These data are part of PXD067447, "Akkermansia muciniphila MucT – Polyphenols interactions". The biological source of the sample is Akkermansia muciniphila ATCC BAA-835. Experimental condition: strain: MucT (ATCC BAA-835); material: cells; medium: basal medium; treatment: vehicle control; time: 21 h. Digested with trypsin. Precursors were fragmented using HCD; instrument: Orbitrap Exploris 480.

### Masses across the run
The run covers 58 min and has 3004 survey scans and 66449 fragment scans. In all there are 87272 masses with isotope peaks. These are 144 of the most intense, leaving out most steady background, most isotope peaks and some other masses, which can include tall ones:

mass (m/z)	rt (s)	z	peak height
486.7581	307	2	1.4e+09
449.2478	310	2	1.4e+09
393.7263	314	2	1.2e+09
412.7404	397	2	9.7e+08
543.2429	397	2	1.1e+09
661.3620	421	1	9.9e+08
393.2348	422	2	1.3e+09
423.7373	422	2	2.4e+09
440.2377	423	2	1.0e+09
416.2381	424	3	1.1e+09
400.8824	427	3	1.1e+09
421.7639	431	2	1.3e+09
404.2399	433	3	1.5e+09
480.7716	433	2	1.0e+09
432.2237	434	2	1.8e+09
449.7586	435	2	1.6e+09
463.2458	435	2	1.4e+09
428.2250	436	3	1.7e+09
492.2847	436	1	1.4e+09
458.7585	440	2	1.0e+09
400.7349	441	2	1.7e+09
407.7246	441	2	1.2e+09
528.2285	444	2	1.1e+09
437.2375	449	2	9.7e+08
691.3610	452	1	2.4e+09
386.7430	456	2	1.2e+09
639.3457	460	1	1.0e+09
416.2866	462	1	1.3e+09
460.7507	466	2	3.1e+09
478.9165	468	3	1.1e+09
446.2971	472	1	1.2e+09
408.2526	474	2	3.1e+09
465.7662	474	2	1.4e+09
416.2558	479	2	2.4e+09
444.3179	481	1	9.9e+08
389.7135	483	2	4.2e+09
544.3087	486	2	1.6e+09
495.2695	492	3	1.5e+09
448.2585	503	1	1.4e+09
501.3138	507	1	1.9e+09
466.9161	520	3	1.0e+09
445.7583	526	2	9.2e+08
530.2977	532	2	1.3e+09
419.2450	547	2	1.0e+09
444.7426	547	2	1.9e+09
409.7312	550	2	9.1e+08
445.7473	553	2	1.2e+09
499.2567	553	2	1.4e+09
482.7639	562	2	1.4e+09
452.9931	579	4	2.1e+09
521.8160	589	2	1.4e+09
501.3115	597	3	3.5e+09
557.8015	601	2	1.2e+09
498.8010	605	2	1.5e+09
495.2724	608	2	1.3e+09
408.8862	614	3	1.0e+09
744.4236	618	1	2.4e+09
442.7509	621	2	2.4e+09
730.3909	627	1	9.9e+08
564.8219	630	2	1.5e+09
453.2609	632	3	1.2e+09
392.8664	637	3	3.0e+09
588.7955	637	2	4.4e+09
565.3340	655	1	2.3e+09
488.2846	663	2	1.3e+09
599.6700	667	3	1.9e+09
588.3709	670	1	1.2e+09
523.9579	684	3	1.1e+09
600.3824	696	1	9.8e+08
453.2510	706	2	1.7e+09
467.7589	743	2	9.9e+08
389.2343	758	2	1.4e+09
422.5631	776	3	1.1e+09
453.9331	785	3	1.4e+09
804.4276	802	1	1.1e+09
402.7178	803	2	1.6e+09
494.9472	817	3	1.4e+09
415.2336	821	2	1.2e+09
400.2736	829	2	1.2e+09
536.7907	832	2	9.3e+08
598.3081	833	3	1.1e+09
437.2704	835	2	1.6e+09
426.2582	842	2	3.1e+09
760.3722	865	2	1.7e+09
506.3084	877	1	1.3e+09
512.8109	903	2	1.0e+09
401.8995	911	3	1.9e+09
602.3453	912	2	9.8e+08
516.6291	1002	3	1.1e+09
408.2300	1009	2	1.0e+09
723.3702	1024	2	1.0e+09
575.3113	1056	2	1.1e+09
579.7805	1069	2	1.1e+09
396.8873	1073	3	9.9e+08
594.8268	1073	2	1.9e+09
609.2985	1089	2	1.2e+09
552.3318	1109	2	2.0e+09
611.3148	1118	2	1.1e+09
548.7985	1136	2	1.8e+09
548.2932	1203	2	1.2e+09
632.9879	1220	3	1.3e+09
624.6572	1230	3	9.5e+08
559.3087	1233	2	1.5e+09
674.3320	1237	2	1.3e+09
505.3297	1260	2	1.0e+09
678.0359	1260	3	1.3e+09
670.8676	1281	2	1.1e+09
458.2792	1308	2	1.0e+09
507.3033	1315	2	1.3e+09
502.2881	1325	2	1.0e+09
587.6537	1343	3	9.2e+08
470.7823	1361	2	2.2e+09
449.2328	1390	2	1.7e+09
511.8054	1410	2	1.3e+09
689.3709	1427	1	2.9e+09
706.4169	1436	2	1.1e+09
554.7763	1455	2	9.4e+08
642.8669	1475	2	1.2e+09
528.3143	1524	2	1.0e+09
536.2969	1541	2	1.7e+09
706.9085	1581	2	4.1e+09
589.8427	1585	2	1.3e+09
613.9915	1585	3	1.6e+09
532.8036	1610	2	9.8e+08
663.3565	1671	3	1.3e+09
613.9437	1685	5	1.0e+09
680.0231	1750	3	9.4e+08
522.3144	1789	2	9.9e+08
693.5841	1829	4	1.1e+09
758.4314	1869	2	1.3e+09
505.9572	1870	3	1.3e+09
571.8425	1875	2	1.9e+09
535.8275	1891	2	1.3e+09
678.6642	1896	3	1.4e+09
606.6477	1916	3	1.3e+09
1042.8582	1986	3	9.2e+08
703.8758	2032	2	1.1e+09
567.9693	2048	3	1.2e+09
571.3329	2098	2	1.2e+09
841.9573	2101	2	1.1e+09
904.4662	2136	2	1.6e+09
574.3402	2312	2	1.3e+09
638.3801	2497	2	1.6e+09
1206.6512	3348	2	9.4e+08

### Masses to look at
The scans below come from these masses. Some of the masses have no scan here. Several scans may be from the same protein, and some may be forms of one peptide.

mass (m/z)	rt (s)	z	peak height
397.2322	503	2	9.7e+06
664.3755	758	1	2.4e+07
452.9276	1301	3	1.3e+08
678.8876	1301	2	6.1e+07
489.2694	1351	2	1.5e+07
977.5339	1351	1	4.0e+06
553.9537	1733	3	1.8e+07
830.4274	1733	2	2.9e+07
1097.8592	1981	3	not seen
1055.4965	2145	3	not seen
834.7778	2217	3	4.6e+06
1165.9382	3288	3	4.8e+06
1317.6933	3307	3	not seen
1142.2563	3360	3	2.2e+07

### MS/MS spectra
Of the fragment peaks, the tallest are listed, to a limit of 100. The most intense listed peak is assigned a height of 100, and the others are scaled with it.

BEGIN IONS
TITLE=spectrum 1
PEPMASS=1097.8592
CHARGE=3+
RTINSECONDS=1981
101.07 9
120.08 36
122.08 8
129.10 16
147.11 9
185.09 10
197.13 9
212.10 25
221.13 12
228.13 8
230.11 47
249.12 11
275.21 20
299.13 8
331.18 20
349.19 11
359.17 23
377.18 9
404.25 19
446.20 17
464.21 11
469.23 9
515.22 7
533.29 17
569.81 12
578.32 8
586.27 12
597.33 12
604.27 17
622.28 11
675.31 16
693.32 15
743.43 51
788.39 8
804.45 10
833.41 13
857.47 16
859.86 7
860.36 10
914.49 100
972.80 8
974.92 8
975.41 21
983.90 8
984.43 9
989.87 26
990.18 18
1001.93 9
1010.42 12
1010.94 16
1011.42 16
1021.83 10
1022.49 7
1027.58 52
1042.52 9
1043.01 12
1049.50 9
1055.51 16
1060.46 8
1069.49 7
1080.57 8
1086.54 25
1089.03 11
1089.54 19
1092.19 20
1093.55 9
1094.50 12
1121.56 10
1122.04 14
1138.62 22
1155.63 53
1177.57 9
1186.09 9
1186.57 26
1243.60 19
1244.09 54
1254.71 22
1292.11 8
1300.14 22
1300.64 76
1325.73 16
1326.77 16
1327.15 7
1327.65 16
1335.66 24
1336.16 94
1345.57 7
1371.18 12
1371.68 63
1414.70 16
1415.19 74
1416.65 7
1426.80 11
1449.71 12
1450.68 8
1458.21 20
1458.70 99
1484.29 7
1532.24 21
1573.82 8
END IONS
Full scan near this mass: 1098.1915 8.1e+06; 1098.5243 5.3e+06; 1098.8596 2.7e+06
Best match: GATFSSAALDEASHEEDFTAVQIGNPIEEKK, probability 99%
Peak identities: 914.49 is y8 | 1155.63 is y10 | 1027.58 is y9 | 743.43 is y6 | 230.11 is b3 | 120.08 is imm(F) | 212.10 is b3-H2O | 1335.66 is y24(2+) | 359.17 is b4-H2O | 1138.62 is y10-NH3 | 1254.71 is y11 | 1300.14 is y23(2+) | 1458.21 is y27(2+) | 275.21 is y2 | 1092.19 is prec-NH3(3+) | 404.25 is y3 | 1243.60 is y22(2+) | 446.20 is b5-H2O | 533.29 is y4 | 604.27 is b7-H2O | 857.47 is y7 | 1325.73 is y12 | 1414.70 is y26(2+) | 1327.65 is y24-NH3(2+) isotope | 675.31 is b8-H2O | 129.10 is y1-H2O | 693.32 is b8 | 1010.42 is b20-H2O(2+) | 1371.18 is y25(2+) | 1449.71 is y27-NH3(2+) | 597.33 is internal PIEEK | 569.81 is y10-NH3(2+) | 221.13 is internal TF-CO | 1426.80 is y13 | 622.28 is b7 | 349.19 is a4 | 464.21 is b5 | 249.12 is internal TF | 1121.56 is y20(2+) | 860.36 is b17(2+) isotope | 377.18 is b4 | 1177.57 is y21-NH3(2+) | 469.23 is internal PIEE | 1042.52 is y18(2+) | 147.11 is y1 | 1186.09 is y21(2+) | 101.07 is a2 | 788.39 is b9-H2O | 974.92 is b19-H2O(2+) | 578.32 is y10(2+) | 228.13 is internal VQ | 859.86 is b17(2+) | 1327.15 is y24-NH3(2+)

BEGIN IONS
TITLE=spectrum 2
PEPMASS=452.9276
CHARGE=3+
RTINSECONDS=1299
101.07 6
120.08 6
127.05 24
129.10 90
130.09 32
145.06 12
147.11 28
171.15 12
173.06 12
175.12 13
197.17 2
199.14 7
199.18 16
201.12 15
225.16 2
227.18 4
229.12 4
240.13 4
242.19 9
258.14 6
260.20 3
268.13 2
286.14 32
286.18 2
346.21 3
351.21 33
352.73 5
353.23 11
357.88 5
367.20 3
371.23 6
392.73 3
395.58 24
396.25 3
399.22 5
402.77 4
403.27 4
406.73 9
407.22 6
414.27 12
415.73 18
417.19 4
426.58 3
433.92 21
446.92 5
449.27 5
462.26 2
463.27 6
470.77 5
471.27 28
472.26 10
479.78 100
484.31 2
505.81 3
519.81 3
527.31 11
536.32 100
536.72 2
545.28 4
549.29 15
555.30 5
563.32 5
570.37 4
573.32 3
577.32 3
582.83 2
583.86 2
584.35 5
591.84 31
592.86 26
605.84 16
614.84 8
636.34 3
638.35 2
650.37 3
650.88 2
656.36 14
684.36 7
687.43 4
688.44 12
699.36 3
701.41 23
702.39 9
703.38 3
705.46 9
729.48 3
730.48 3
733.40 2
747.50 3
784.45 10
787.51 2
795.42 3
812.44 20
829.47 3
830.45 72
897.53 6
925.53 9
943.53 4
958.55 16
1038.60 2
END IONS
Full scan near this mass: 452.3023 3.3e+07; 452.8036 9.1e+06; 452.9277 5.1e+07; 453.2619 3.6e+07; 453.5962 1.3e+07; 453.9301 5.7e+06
Best match: GDILKEMRPGLK, probability 99%
Peak identities: 479.78 is y8(2+) | 536.32 is y9(2+) | 129.10 is y1-H2O | 830.45 is y7 | 351.21 is y6(2+) | 130.09 is y1-NH3 | 286.14 is b3 | 471.27 is y8-NH3(2+) | 147.11 is y1 | 592.86 is y10(2+) | 395.58 is y10(3+) | 701.41 is y6 | 433.92 is y11(3+) | 812.44 is y7-H2O | 415.73 is y7(2+) | 605.84 is b11(2+) | 958.55 is y8 | 199.18 is internal IL-CO | 201.12 is internal DI-CO | 549.29 is b10(2+) | 656.36 is b6 | 414.27 is y4 | 145.06 is a2 | 173.06 is b2 | 527.31 is b5 | 472.26 is b8(2+) | 406.73 is y7-H2O(2+) | 242.19 is y2-H2O | 258.14 is a3 | 371.23 is a4 | 357.88 is y9(3+) | 470.77 is y8-H2O(2+) | 584.35 is y10-NH3(2+) | 446.92 is prec-H2O(3+) | 399.22 is b4 | 570.37 is y5 | 227.18 is internal IL | 229.12 is internal DI | 545.28 is internal KEMR | 417.19 is internal EMR | 260.20 is y2 | 583.86 is y10-H2O(2+) | 638.35 is b6-H2O | 268.13 is b3-H2O | 484.31 is internal ILKE

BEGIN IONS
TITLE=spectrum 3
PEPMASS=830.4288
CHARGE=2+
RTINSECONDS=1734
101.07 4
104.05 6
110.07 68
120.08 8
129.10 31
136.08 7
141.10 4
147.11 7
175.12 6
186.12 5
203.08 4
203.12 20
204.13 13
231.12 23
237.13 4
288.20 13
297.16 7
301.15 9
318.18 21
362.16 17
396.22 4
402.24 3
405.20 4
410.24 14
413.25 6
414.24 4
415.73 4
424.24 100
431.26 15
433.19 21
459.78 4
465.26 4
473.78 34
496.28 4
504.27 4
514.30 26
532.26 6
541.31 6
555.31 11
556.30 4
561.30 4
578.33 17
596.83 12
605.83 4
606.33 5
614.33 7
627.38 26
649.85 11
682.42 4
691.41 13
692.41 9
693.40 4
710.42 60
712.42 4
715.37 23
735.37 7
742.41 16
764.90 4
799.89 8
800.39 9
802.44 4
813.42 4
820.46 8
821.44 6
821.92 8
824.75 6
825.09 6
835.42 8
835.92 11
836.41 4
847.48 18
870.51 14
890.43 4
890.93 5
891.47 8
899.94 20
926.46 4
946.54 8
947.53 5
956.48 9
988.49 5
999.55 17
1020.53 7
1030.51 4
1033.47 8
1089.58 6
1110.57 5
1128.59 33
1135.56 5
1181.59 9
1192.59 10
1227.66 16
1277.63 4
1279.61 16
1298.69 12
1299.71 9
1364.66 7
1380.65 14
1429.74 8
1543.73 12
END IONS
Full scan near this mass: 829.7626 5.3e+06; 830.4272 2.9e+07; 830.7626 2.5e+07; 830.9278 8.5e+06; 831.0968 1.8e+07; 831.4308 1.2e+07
Best match: MVMAVEEKDLPELR, probability 99%
Peak identities: 1128.59 is y9 | 514.30 is y4 | 627.38 is y5 | 231.12 is b2 | 715.37 is y12(2+) | 433.19 is b4 | 203.12 is a2 | 999.55 is y8 | 362.16 is b3 | 1227.66 is y10 | 742.41 is y6 | 870.51 is y7 | 288.20 is y2 | 1298.69 is y11 | 649.85 is y11(2+) | 821.92 is prec-NH3(2+) | 1429.74 is y12 | 1033.47 is b9 | 614.33 is y10(2+) | 175.12 is y1 | 104.05 is imm(M) | 532.26 is b5 | 1110.57 is y9-H2O | 496.28 is y4-H2O | 405.20 is a4 | 764.90 is y13(2+) | 504.27 is a5

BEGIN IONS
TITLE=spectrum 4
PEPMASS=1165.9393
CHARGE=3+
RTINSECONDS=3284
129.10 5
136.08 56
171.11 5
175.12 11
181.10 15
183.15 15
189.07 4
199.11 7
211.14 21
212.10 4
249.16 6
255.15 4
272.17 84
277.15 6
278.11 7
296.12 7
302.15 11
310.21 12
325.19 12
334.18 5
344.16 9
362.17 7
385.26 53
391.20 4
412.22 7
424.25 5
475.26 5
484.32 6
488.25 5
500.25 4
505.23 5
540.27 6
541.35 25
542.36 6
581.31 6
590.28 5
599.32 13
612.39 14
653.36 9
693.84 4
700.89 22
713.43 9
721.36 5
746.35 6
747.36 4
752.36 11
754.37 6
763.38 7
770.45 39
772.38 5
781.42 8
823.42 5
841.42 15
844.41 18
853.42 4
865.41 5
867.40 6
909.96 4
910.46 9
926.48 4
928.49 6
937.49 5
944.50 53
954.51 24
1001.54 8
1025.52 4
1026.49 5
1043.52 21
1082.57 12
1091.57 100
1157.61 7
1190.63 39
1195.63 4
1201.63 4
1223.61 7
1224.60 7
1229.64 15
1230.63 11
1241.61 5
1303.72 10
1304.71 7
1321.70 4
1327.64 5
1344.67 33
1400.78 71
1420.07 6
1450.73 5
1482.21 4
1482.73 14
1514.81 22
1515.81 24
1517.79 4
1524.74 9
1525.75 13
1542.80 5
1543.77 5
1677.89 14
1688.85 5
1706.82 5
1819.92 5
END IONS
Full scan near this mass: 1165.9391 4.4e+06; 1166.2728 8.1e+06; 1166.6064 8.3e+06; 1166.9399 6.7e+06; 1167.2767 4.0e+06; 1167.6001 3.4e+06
Best match: MGIPTVNGAIQFDPTYIYNPLVFC(+71.04)GTAGVIPR, probability 90%
Peak identities: 1091.57 is y10 | 272.17 is y2 | 1400.78 is y13 | 136.08 is imm(Y) | 385.26 is y3 | 944.50 is y9 | 1190.63 is y11 | 770.45 is y8 | 1344.67 is b13 | 541.35 is y5 | 954.51 is b10 | 1515.81 is y14 isotope | 700.89 is y13(2+) | 1514.81 is y14 | 211.14 is internal IP | 1229.64 is b12 | 181.10 is internal PT-H2O | 183.15 is internal IP-CO | 841.42 is b9 | 612.39 is y6 | 1677.89 is y15 | 1525.75 is b15-NH3 | 599.32 is b6 | 310.21 is internal PLV | 325.19 is internal NPL | 1082.57 is b11 | 175.12 is y1 | 302.15 is b3 | 1303.72 is y12 | 1524.74 is b15-H2O | 713.43 is y7 | 199.11 is internal PT | 412.22 is internal PTVN | 278.11 is internal YN | 249.16 is internal YI-CO | 581.31 is b6-H2O | 540.27 is internal PTVNGA | 484.32 is y4 | 277.15 is internal YI | 171.11 is internal GI | 424.25 is internal NPLV | 475.26 is internal PTYI | 1327.64 is b13-NH3 | 937.49 is b10-NH3 | 488.25 is internal IYNP | 823.42 is b9-H2O | 391.20 is internal IYN | 189.07 is b2 | 212.10 is internal NP | 255.15 is y2-NH3 | 500.25 is b5 | 1201.63 is a12 | 926.48 is y9-H2O

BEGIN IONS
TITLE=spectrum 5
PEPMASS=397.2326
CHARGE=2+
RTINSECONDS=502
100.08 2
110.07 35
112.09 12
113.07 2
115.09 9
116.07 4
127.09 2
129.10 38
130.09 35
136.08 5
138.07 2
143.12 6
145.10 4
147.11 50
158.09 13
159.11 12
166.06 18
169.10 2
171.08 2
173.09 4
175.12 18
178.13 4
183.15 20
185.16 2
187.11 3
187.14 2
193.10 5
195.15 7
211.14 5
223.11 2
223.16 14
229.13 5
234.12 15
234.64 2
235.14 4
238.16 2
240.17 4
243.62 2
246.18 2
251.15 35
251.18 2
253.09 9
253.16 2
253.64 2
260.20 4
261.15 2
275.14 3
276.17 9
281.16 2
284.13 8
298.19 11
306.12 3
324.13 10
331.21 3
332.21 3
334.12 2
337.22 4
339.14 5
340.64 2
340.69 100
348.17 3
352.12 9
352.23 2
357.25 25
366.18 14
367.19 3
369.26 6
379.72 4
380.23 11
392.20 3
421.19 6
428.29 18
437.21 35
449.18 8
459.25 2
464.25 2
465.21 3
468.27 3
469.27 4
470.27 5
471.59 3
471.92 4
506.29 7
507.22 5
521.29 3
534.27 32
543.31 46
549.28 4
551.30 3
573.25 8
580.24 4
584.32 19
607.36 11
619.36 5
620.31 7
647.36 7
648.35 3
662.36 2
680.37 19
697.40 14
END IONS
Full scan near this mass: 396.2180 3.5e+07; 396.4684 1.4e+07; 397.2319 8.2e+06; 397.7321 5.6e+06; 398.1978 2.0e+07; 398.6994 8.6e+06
Best match: LHDAPIK, probability 99%
Peak identities: 340.69 is y6(2+) | 147.11 is y1 | 543.31 is y5 | 129.10 is y1-H2O | 251.15 is b2 | 110.07 is imm(H) | 437.21 is b4 | 130.09 is y1-NH3 | 534.27 is b5 | 357.25 is y3 | 183.15 is internal PI-CO | 680.37 is y6 | 428.29 is y4 | 223.16 is a2 | 366.18 is b3 | 324.13 is internal HDA | 253.09 is internal HD | 284.13 is internal DAP | 647.36 is b6 | 619.36 is a6 | 211.14 is internal PI | 260.20 is y2 | 348.17 is b3-H2O | 169.10 is internal AP | 662.36 is y6-H2O

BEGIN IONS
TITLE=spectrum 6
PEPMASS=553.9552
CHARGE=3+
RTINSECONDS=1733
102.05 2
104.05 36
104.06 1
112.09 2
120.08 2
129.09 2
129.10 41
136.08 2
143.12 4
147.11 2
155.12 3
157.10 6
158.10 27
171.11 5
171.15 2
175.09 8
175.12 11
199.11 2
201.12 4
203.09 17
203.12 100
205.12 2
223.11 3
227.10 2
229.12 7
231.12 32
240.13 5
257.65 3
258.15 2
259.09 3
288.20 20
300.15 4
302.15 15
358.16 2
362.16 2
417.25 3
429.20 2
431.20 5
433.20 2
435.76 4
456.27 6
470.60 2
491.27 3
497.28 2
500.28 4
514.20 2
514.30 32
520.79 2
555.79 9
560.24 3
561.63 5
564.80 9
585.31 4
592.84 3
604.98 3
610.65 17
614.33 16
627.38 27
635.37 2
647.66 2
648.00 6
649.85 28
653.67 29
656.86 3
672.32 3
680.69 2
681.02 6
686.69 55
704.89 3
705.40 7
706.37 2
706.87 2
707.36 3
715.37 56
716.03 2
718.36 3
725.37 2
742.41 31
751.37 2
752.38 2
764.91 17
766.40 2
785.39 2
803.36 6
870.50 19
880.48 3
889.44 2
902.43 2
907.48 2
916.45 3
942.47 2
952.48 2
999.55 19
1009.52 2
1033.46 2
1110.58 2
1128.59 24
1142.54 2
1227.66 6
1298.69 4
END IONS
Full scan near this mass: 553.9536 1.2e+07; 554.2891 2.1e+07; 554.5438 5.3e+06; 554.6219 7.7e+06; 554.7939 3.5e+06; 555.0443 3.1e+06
Same neutral mass as scan 3, in a different charge state and at about the same time. Recurring here: scan 3's y8, y9, y10, y10(2+), y11, y11(2+), y12(2+) and y13(2+).
Best match: MVMAVEEKDLPELR, probability 99%
Peak identities: 203.12 is a2 | 715.37 is y12(2+) | 104.05 is imm(M) | 514.30 is y4 | 231.12 is b2 | 742.41 is y6 | 649.85 is y11(2+) | 627.38 is y5 | 1128.59 is y9 | 288.20 is y2 | 870.50 is y7 | 999.55 is y8 | 203.09 is internal MA | 764.91 is y13(2+) | 614.33 is y10(2+) | 302.15 is internal VMA | 175.12 is y1 | 555.79 is y9-H2O(2+) | 564.80 is y9(2+) | 175.09 is internal MA-CO | 229.12 is internal VE | 1227.66 is y10 | 431.20 is internal MAVE | 171.11 is internal AV | 201.12 is internal VE-CO | 143.12 is internal AV-CO | 500.28 is y8(2+) | 1298.69 is y11 | 435.76 is y7(2+) | 300.15 is internal AVE | 259.09 is internal EE | 257.65 is y4(2+) | 491.27 is y8-H2O(2+) | 417.25 is y3 | 433.20 is b4 | 362.16 is b3 | 706.87 is y12-H2O(2+) isotope | 199.11 is internal PE-CO | 706.37 is y12-H2O(2+) | 497.28 is y4-NH3 | 358.16 is internal VEE | 112.09 is imm(R-NH3) | 429.20 is internal AVEE | 1033.46 is b9 | 1110.58 is y9-H2O | 227.10 is internal PE | 102.05 is imm(E)

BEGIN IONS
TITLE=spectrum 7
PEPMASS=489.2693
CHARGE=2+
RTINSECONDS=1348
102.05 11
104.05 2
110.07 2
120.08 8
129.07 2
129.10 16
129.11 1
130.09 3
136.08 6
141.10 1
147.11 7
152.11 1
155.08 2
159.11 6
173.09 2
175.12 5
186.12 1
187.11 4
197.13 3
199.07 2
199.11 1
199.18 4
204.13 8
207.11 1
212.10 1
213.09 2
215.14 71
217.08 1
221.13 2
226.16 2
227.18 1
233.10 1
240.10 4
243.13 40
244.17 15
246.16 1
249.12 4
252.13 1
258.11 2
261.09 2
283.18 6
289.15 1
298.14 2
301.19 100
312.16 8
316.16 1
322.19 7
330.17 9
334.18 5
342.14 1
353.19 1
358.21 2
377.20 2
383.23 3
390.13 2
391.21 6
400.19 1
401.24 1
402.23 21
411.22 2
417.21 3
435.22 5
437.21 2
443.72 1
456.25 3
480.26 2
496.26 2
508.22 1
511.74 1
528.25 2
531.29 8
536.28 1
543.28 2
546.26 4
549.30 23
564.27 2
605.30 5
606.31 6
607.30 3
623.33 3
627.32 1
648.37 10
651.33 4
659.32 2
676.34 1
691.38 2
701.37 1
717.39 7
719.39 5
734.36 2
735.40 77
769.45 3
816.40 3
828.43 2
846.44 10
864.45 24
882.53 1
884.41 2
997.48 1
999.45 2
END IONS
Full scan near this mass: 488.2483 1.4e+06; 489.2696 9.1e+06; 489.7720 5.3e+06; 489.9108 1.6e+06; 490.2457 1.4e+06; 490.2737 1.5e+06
Best match: LESVFTPGK, probability 99%
Peak identities: 301.19 is y3 | 735.40 is y7 | 215.14 is a2 | 243.13 is b2 | 864.45 is y8 | 549.30 is y5 | 402.23 is y4 | 129.10 is y1-H2O | 102.05 is imm(E) | 846.44 is y8-H2O | 648.37 is y6 | 330.17 is b3 | 531.29 is y5-H2O | 312.16 is b3-H2O | 120.08 is imm(F) | 204.13 is y2 | 717.39 is y7-H2O | 147.11 is y1 | 283.18 is y3-H2O | 334.18 is internal SVF | 435.22 is internal SVFT | 249.12 is internal FT | 187.11 is y2-NH3 | 130.09 is y1-NH3 | 411.22 is b4-H2O | 480.26 is prec-H2O(2+) | 199.07 is internal ES-H2O | 221.13 is internal FT-CO | 155.08 is internal PG | 186.12 is y2-H2O | 217.08 is internal ES | 199.11 is internal TP

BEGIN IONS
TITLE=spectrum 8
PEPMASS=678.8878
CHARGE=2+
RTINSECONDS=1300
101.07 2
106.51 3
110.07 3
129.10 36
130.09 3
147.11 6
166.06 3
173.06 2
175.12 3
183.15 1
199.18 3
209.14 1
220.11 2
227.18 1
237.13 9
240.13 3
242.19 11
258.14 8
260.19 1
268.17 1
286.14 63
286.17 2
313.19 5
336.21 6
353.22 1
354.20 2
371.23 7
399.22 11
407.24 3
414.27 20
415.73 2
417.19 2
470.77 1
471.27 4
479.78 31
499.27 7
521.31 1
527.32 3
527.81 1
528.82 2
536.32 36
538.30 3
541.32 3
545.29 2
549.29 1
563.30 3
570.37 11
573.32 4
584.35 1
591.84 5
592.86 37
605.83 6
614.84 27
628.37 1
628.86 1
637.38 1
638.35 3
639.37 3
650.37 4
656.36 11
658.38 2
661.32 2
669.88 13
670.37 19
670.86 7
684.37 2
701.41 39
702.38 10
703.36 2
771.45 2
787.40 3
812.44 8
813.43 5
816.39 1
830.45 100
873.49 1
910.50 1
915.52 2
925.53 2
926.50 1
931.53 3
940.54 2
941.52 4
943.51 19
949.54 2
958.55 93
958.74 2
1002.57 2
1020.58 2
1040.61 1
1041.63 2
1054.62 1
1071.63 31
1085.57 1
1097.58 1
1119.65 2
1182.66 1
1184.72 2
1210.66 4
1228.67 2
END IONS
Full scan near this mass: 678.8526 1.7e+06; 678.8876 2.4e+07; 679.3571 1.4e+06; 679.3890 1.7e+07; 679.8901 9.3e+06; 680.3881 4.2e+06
The same neutral mass as scan 2, at another charge and at about the same time. Recurring here: scan 2's y5, y6, y7, y7(2+), y8, y8(2+), y9(2+) and y10(2+).
Best match: GDILKEMRPGLK, probability 99%
Peak identities: 830.45 is y7 | 958.55 is y8 | 286.14 is b3 | 701.41 is y6 | 592.86 is y10(2+) | 536.32 is y9(2+) | 129.10 is y1-H2O | 479.78 is y8(2+) | 1071.63 is y9 | 414.27 is y4 | 670.37 is prec-NH3(2+) | 943.51 is b8 | 669.88 is prec-H2O(2+) | 399.22 is b4 | 242.19 is y2-H2O | 656.36 is b6 | 570.37 is y5 | 258.14 is a3 | 812.44 is y7-H2O | 371.23 is a4 | 605.83 is b11(2+) | 147.11 is y1 | 813.43 is y7-NH3 | 941.52 is y8-NH3 | 471.27 is y8-NH3(2+) | 1210.66 is b11 | 650.37 is y11(2+) | 199.18 is internal IL-CO | 787.40 is b7 | 527.32 is b5 | 638.35 is b6-H2O | 130.09 is y1-NH3 | 940.54 is y8-H2O | 545.29 is internal KEMR | 173.06 is b2 | 415.73 is y7(2+) | 417.19 is internal EMR | 1184.72 is y10 | 584.35 is y10-NH3(2+) | 527.81 is y9-NH3(2+) | 268.17 is internal PGL | 1182.66 is a11 | 227.18 is internal IL | 470.77 is y8-H2O(2+) | 1097.58 is b10 | 628.37 is a6 | 260.19 is y2 | 549.29 is b10(2+)

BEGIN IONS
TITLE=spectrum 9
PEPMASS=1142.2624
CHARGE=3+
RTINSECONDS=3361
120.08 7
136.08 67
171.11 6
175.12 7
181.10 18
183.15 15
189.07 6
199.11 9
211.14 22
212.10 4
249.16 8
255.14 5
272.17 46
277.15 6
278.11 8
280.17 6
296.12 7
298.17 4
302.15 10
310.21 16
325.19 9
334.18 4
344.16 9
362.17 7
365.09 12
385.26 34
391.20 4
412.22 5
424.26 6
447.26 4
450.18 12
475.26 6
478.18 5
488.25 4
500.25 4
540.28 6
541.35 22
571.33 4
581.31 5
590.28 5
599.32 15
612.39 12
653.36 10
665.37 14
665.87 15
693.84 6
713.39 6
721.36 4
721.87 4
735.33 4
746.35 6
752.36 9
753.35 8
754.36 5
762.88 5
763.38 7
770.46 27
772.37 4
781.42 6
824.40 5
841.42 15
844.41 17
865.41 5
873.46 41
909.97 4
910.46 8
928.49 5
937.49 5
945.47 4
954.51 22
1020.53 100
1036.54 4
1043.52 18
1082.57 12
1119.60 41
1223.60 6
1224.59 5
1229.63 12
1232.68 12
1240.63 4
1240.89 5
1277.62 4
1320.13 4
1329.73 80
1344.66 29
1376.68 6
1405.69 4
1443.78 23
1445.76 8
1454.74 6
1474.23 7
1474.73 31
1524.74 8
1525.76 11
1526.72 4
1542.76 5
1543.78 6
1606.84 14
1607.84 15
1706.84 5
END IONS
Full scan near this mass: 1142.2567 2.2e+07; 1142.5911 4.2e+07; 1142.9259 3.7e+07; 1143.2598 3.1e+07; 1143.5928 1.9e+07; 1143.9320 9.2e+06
Relative to scan 4, this peptide measures about 71.03 Da lighter. The peaks in common include scan 4's b12, b13, y1, y2, y3, y5, y6 and y8. Moved by the same mass: scan 4's y9 to 873.46, y10 to 1020.53, y11 to 1119.60, y12 to 1232.68, y13 to 1329.73.
Best match: MGIPTVNGAIQFDPTYIYNPLVFCGTAGVIPR, probability 90%
Peak identities: 1020.53 is y10 | 1329.73 is y13 | 136.08 is imm(Y) | 272.17 is y2 | 1119.60 is y11 | 873.46 is y9 | 385.26 is y3 | 1344.66 is b13 | 770.46 is y8 | 1443.78 is y14 | 541.35 is y5 | 211.14 is internal IP | 954.51 is b10 | 181.10 is internal PT-H2O | 310.21 is internal PLV | 841.42 is b9 | 183.15 is internal IP-CO | 1607.84 is y15 isotope | 599.32 is b6 | 665.87 is y13(2+) isotope | 1606.84 is y15 | 665.37 is y13(2+) | 1082.57 is b11 | 1229.63 is b12 | 1232.68 is y12 | 612.39 is y6 | 1525.76 is b15-H2O isotope | 302.15 is b3 | 344.16 is internal PTY-H2O | 199.11 is internal PT | 325.19 is internal NPL | 1524.74 is b15-H2O | 249.16 is internal YI-CO | 278.11 is internal YN | 175.12 is y1 | 362.17 is internal PTY | 120.08 is imm(F) | 475.26 is internal PTYI | 277.15 is internal YI | 713.39 is y14-H2O(2+) | 189.07 is b2 | 171.11 is internal GI | 1543.78 is b15 isotope | 540.28 is internal PTVNGA | 1454.74 is y27-NH3(2+) | 280.17 is internal PTV-H2O | 424.26 is internal NPLV | 824.40 is b9-NH3 | 1542.76 is b15 | 255.14 is y2-NH3 | 581.31 is b6-H2O | 937.49 is b10-NH3 | 212.10 is internal NP | 488.25 is internal IYNP | 391.20 is internal IYN | 571.33 is a6 | 500.25 is b5 | 298.17 is internal PTV

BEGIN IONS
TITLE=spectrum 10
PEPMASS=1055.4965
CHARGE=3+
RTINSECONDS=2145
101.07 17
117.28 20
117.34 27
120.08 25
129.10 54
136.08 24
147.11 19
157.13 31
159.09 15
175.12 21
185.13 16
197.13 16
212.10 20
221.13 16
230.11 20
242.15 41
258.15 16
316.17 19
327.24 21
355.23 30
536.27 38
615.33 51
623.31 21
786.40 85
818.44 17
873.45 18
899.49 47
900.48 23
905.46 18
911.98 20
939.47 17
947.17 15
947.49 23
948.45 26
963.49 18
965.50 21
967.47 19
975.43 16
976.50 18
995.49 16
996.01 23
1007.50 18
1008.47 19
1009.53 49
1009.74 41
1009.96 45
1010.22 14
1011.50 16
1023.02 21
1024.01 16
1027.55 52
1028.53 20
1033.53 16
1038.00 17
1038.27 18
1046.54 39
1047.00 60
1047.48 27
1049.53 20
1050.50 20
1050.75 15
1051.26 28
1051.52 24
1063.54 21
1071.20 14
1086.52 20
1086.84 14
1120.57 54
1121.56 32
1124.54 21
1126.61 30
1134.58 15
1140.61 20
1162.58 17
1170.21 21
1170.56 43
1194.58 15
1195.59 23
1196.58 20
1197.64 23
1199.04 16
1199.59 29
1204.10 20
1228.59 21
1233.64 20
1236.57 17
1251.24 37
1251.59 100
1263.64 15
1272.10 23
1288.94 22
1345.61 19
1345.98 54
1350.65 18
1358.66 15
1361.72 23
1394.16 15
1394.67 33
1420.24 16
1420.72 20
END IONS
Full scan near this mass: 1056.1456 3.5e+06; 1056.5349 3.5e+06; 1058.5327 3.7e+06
Best match: GATFSSAALDEASHEEDFTAVQIGNPIEEK isolated at M+1, probability 90%
Peak identities: 786.40 is y7 | 129.10 is y1-H2O | 1027.55 is y9 | 615.33 is y5 | 1009.53 is y9-H2O | 899.49 is y8 | 1394.67 is y26(2+) isotope | 1126.61 is y10 | 120.08 is imm(F) | 1197.64 is y11 | 230.11 is b3 | 212.10 is b3-H2O | 1345.61 is b14 | 147.11 is y1 | 1350.65 is y25(2+) | 101.07 is a2 | 258.15 is y2-H2O | 1394.16 is y26(2+)

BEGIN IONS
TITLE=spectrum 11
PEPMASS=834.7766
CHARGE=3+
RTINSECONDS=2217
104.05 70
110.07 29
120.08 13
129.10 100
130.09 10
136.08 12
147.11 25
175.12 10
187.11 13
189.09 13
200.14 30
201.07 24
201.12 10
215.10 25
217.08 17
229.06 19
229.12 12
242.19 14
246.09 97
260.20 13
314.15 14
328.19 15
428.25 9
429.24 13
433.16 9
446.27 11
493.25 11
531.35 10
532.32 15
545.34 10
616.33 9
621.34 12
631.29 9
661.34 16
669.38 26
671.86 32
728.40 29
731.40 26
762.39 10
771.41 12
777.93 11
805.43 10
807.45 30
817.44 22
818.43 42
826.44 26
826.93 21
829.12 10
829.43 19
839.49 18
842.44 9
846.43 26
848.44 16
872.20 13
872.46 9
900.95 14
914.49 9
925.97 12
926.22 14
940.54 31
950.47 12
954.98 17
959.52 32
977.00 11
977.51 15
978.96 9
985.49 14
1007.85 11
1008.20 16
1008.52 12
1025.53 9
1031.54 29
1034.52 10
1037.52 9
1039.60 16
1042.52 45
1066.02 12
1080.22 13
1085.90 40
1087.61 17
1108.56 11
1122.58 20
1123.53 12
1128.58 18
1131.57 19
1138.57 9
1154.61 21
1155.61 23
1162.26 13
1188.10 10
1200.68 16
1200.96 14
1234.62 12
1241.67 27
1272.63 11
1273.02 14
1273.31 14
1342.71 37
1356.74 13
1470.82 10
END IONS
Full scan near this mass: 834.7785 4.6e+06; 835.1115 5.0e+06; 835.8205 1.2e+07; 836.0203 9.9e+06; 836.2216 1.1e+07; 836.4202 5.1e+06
Best match: KLADTFQTELTVLGHSDDTGILK, probability 90%
Peak identities: 129.10 is y1-H2O | 1042.52 is y10 | 110.07 is imm(H) | 147.11 is y1 | 1155.61 is y11 | 848.44 is y8 | 242.19 is b2 | 985.49 is y9 | 260.20 is y2 | 120.08 is imm(F) | 493.25 is y9(2+) | 130.09 is y1-NH3 | 531.35 is y5 | 1034.52 is b9 | 1138.57 is y11-NH3 | 428.25 is b4
Probable second peptide in the scan: MNIDTDTQYAFTRPIVSHMCEHINGVLKIDGEVGNKK, charge 5, m/z 835.62; its peaks: 246.09 is b2 | 446.27 is y4 | 545.34 is y5 | 731.40 is y7 | 846.43 is y8 | 959.52 is y9 | 1087.61 is y10 | 1470.82 is y14

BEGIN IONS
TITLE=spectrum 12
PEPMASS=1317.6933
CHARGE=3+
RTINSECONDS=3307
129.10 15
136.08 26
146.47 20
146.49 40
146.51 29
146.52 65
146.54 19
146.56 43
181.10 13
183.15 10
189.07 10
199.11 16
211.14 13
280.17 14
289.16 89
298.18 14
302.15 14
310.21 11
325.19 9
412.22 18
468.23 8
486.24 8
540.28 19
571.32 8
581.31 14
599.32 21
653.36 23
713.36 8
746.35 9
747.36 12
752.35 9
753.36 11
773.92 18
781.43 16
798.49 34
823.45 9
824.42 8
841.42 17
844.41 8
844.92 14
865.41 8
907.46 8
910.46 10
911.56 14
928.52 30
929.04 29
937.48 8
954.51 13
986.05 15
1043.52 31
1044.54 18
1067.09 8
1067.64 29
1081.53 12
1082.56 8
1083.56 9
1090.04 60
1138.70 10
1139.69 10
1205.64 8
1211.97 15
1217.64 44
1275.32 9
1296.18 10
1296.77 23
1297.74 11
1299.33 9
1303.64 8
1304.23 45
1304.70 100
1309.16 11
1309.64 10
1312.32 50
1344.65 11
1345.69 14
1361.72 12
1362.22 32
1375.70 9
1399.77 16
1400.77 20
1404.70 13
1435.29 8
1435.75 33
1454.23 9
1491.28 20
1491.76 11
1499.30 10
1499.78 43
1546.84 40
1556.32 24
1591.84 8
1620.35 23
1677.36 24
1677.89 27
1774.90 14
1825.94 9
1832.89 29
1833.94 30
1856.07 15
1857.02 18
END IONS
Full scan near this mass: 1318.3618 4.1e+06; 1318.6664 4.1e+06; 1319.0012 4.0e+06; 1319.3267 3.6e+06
Relative to scan 9, this peptide measures about 526.29 Da heavier. The peaks in common include that scan's b2, b3, b6, b9, b10, b11 and b13. Moved by the same mass: scan 9's y3 to 911.56 (y8 here), y5 to 1067.64 (y10 here), y6 to 1138.70 (y11 here), y8 to 1296.77 (y13 here), y9 to 1399.77 (y14 here).
Best match: MGIPTVNGAIQFDPTYIYNPLVFCGTAGVIPRGDILK, probability 99%
Peak identities: 1304.23 is y24(2+) | 1546.84 is y15 | 798.49 is y7 | 1362.22 is y25(2+) isotope | 928.52 is y18(2+) | 1067.64 is y10 | 136.08 is imm(Y) | 1296.77 is y13 | 599.32 is b6 | 1400.77 is y14 isotope | 540.28 is internal PTVNGA | 412.22 is internal PTVN | 773.92 is y15(2+) | 841.42 is b9 | 1399.77 is y14 | 129.10 is y1-H2O | 1856.07 is y18 | 280.17 is internal PTV-H2O | 911.56 is y8 | 581.31 is b6-H2O | 298.18 is internal PTV | 302.15 is b3 | 954.51 is b10 | 1361.72 is y25(2+) | 1344.65 is b13 | 753.36 is b8-NH3 | 310.21 is internal PLV | 1139.69 is y11 isotope | 189.07 is b2 | 1138.70 is y11 | 1499.30 is y27(2+) | 1083.56 is b11 isotope | 325.19 is internal NPL | 823.45 is y16(2+) | 1082.56 is b11 | 937.48 is b10-NH3 | 713.36 is b7 | 1067.09 is y20(2+)

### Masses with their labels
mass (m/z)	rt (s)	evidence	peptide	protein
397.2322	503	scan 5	LHDAPIK	purL
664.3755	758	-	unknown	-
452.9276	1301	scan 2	GDILKEMRPGLK	purL
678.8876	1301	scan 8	GDILKEMRPGLK	purL
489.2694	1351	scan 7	LESVFTPGK	purL
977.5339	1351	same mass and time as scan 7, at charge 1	LESVFTPGK	purL
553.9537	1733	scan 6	MVMAVEEKDLPELR	purL
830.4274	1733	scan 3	MVMAVEEKDLPELR	purL
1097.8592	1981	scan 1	GATFSSAALDEASHEEDFTAVQIGNPIEEKK	purL
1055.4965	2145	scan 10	GATFSSAALDEASHEEDFTAVQIGNPIEEK isolated at M+1	purL
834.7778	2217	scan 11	KLADTFQTELTVLGHSDDTGILK	purL
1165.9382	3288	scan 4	MGIPTVNGAIQFDPTYIYNPLVFC(+71.04)GTAGVIPR	purL
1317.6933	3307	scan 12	MGIPTVNGAIQFDPTYIYNPLVFCGTAGVIPRGDILK	purL
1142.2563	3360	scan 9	MGIPTVNGAIQFDPTYIYNPLVFCGTAGVIPR	purL

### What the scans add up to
- Scans 1, 2, 3, 4, 5, 6, 7, 8, 9, 10, 11 and 12: 9 peptides of Phosphoribosylformylglycinamidine synthase subunit PurL (purL, B2UP02). These scans cover residues 212-255, 270-300, 366-402, 418-424 and 426-434 of its 800 residues.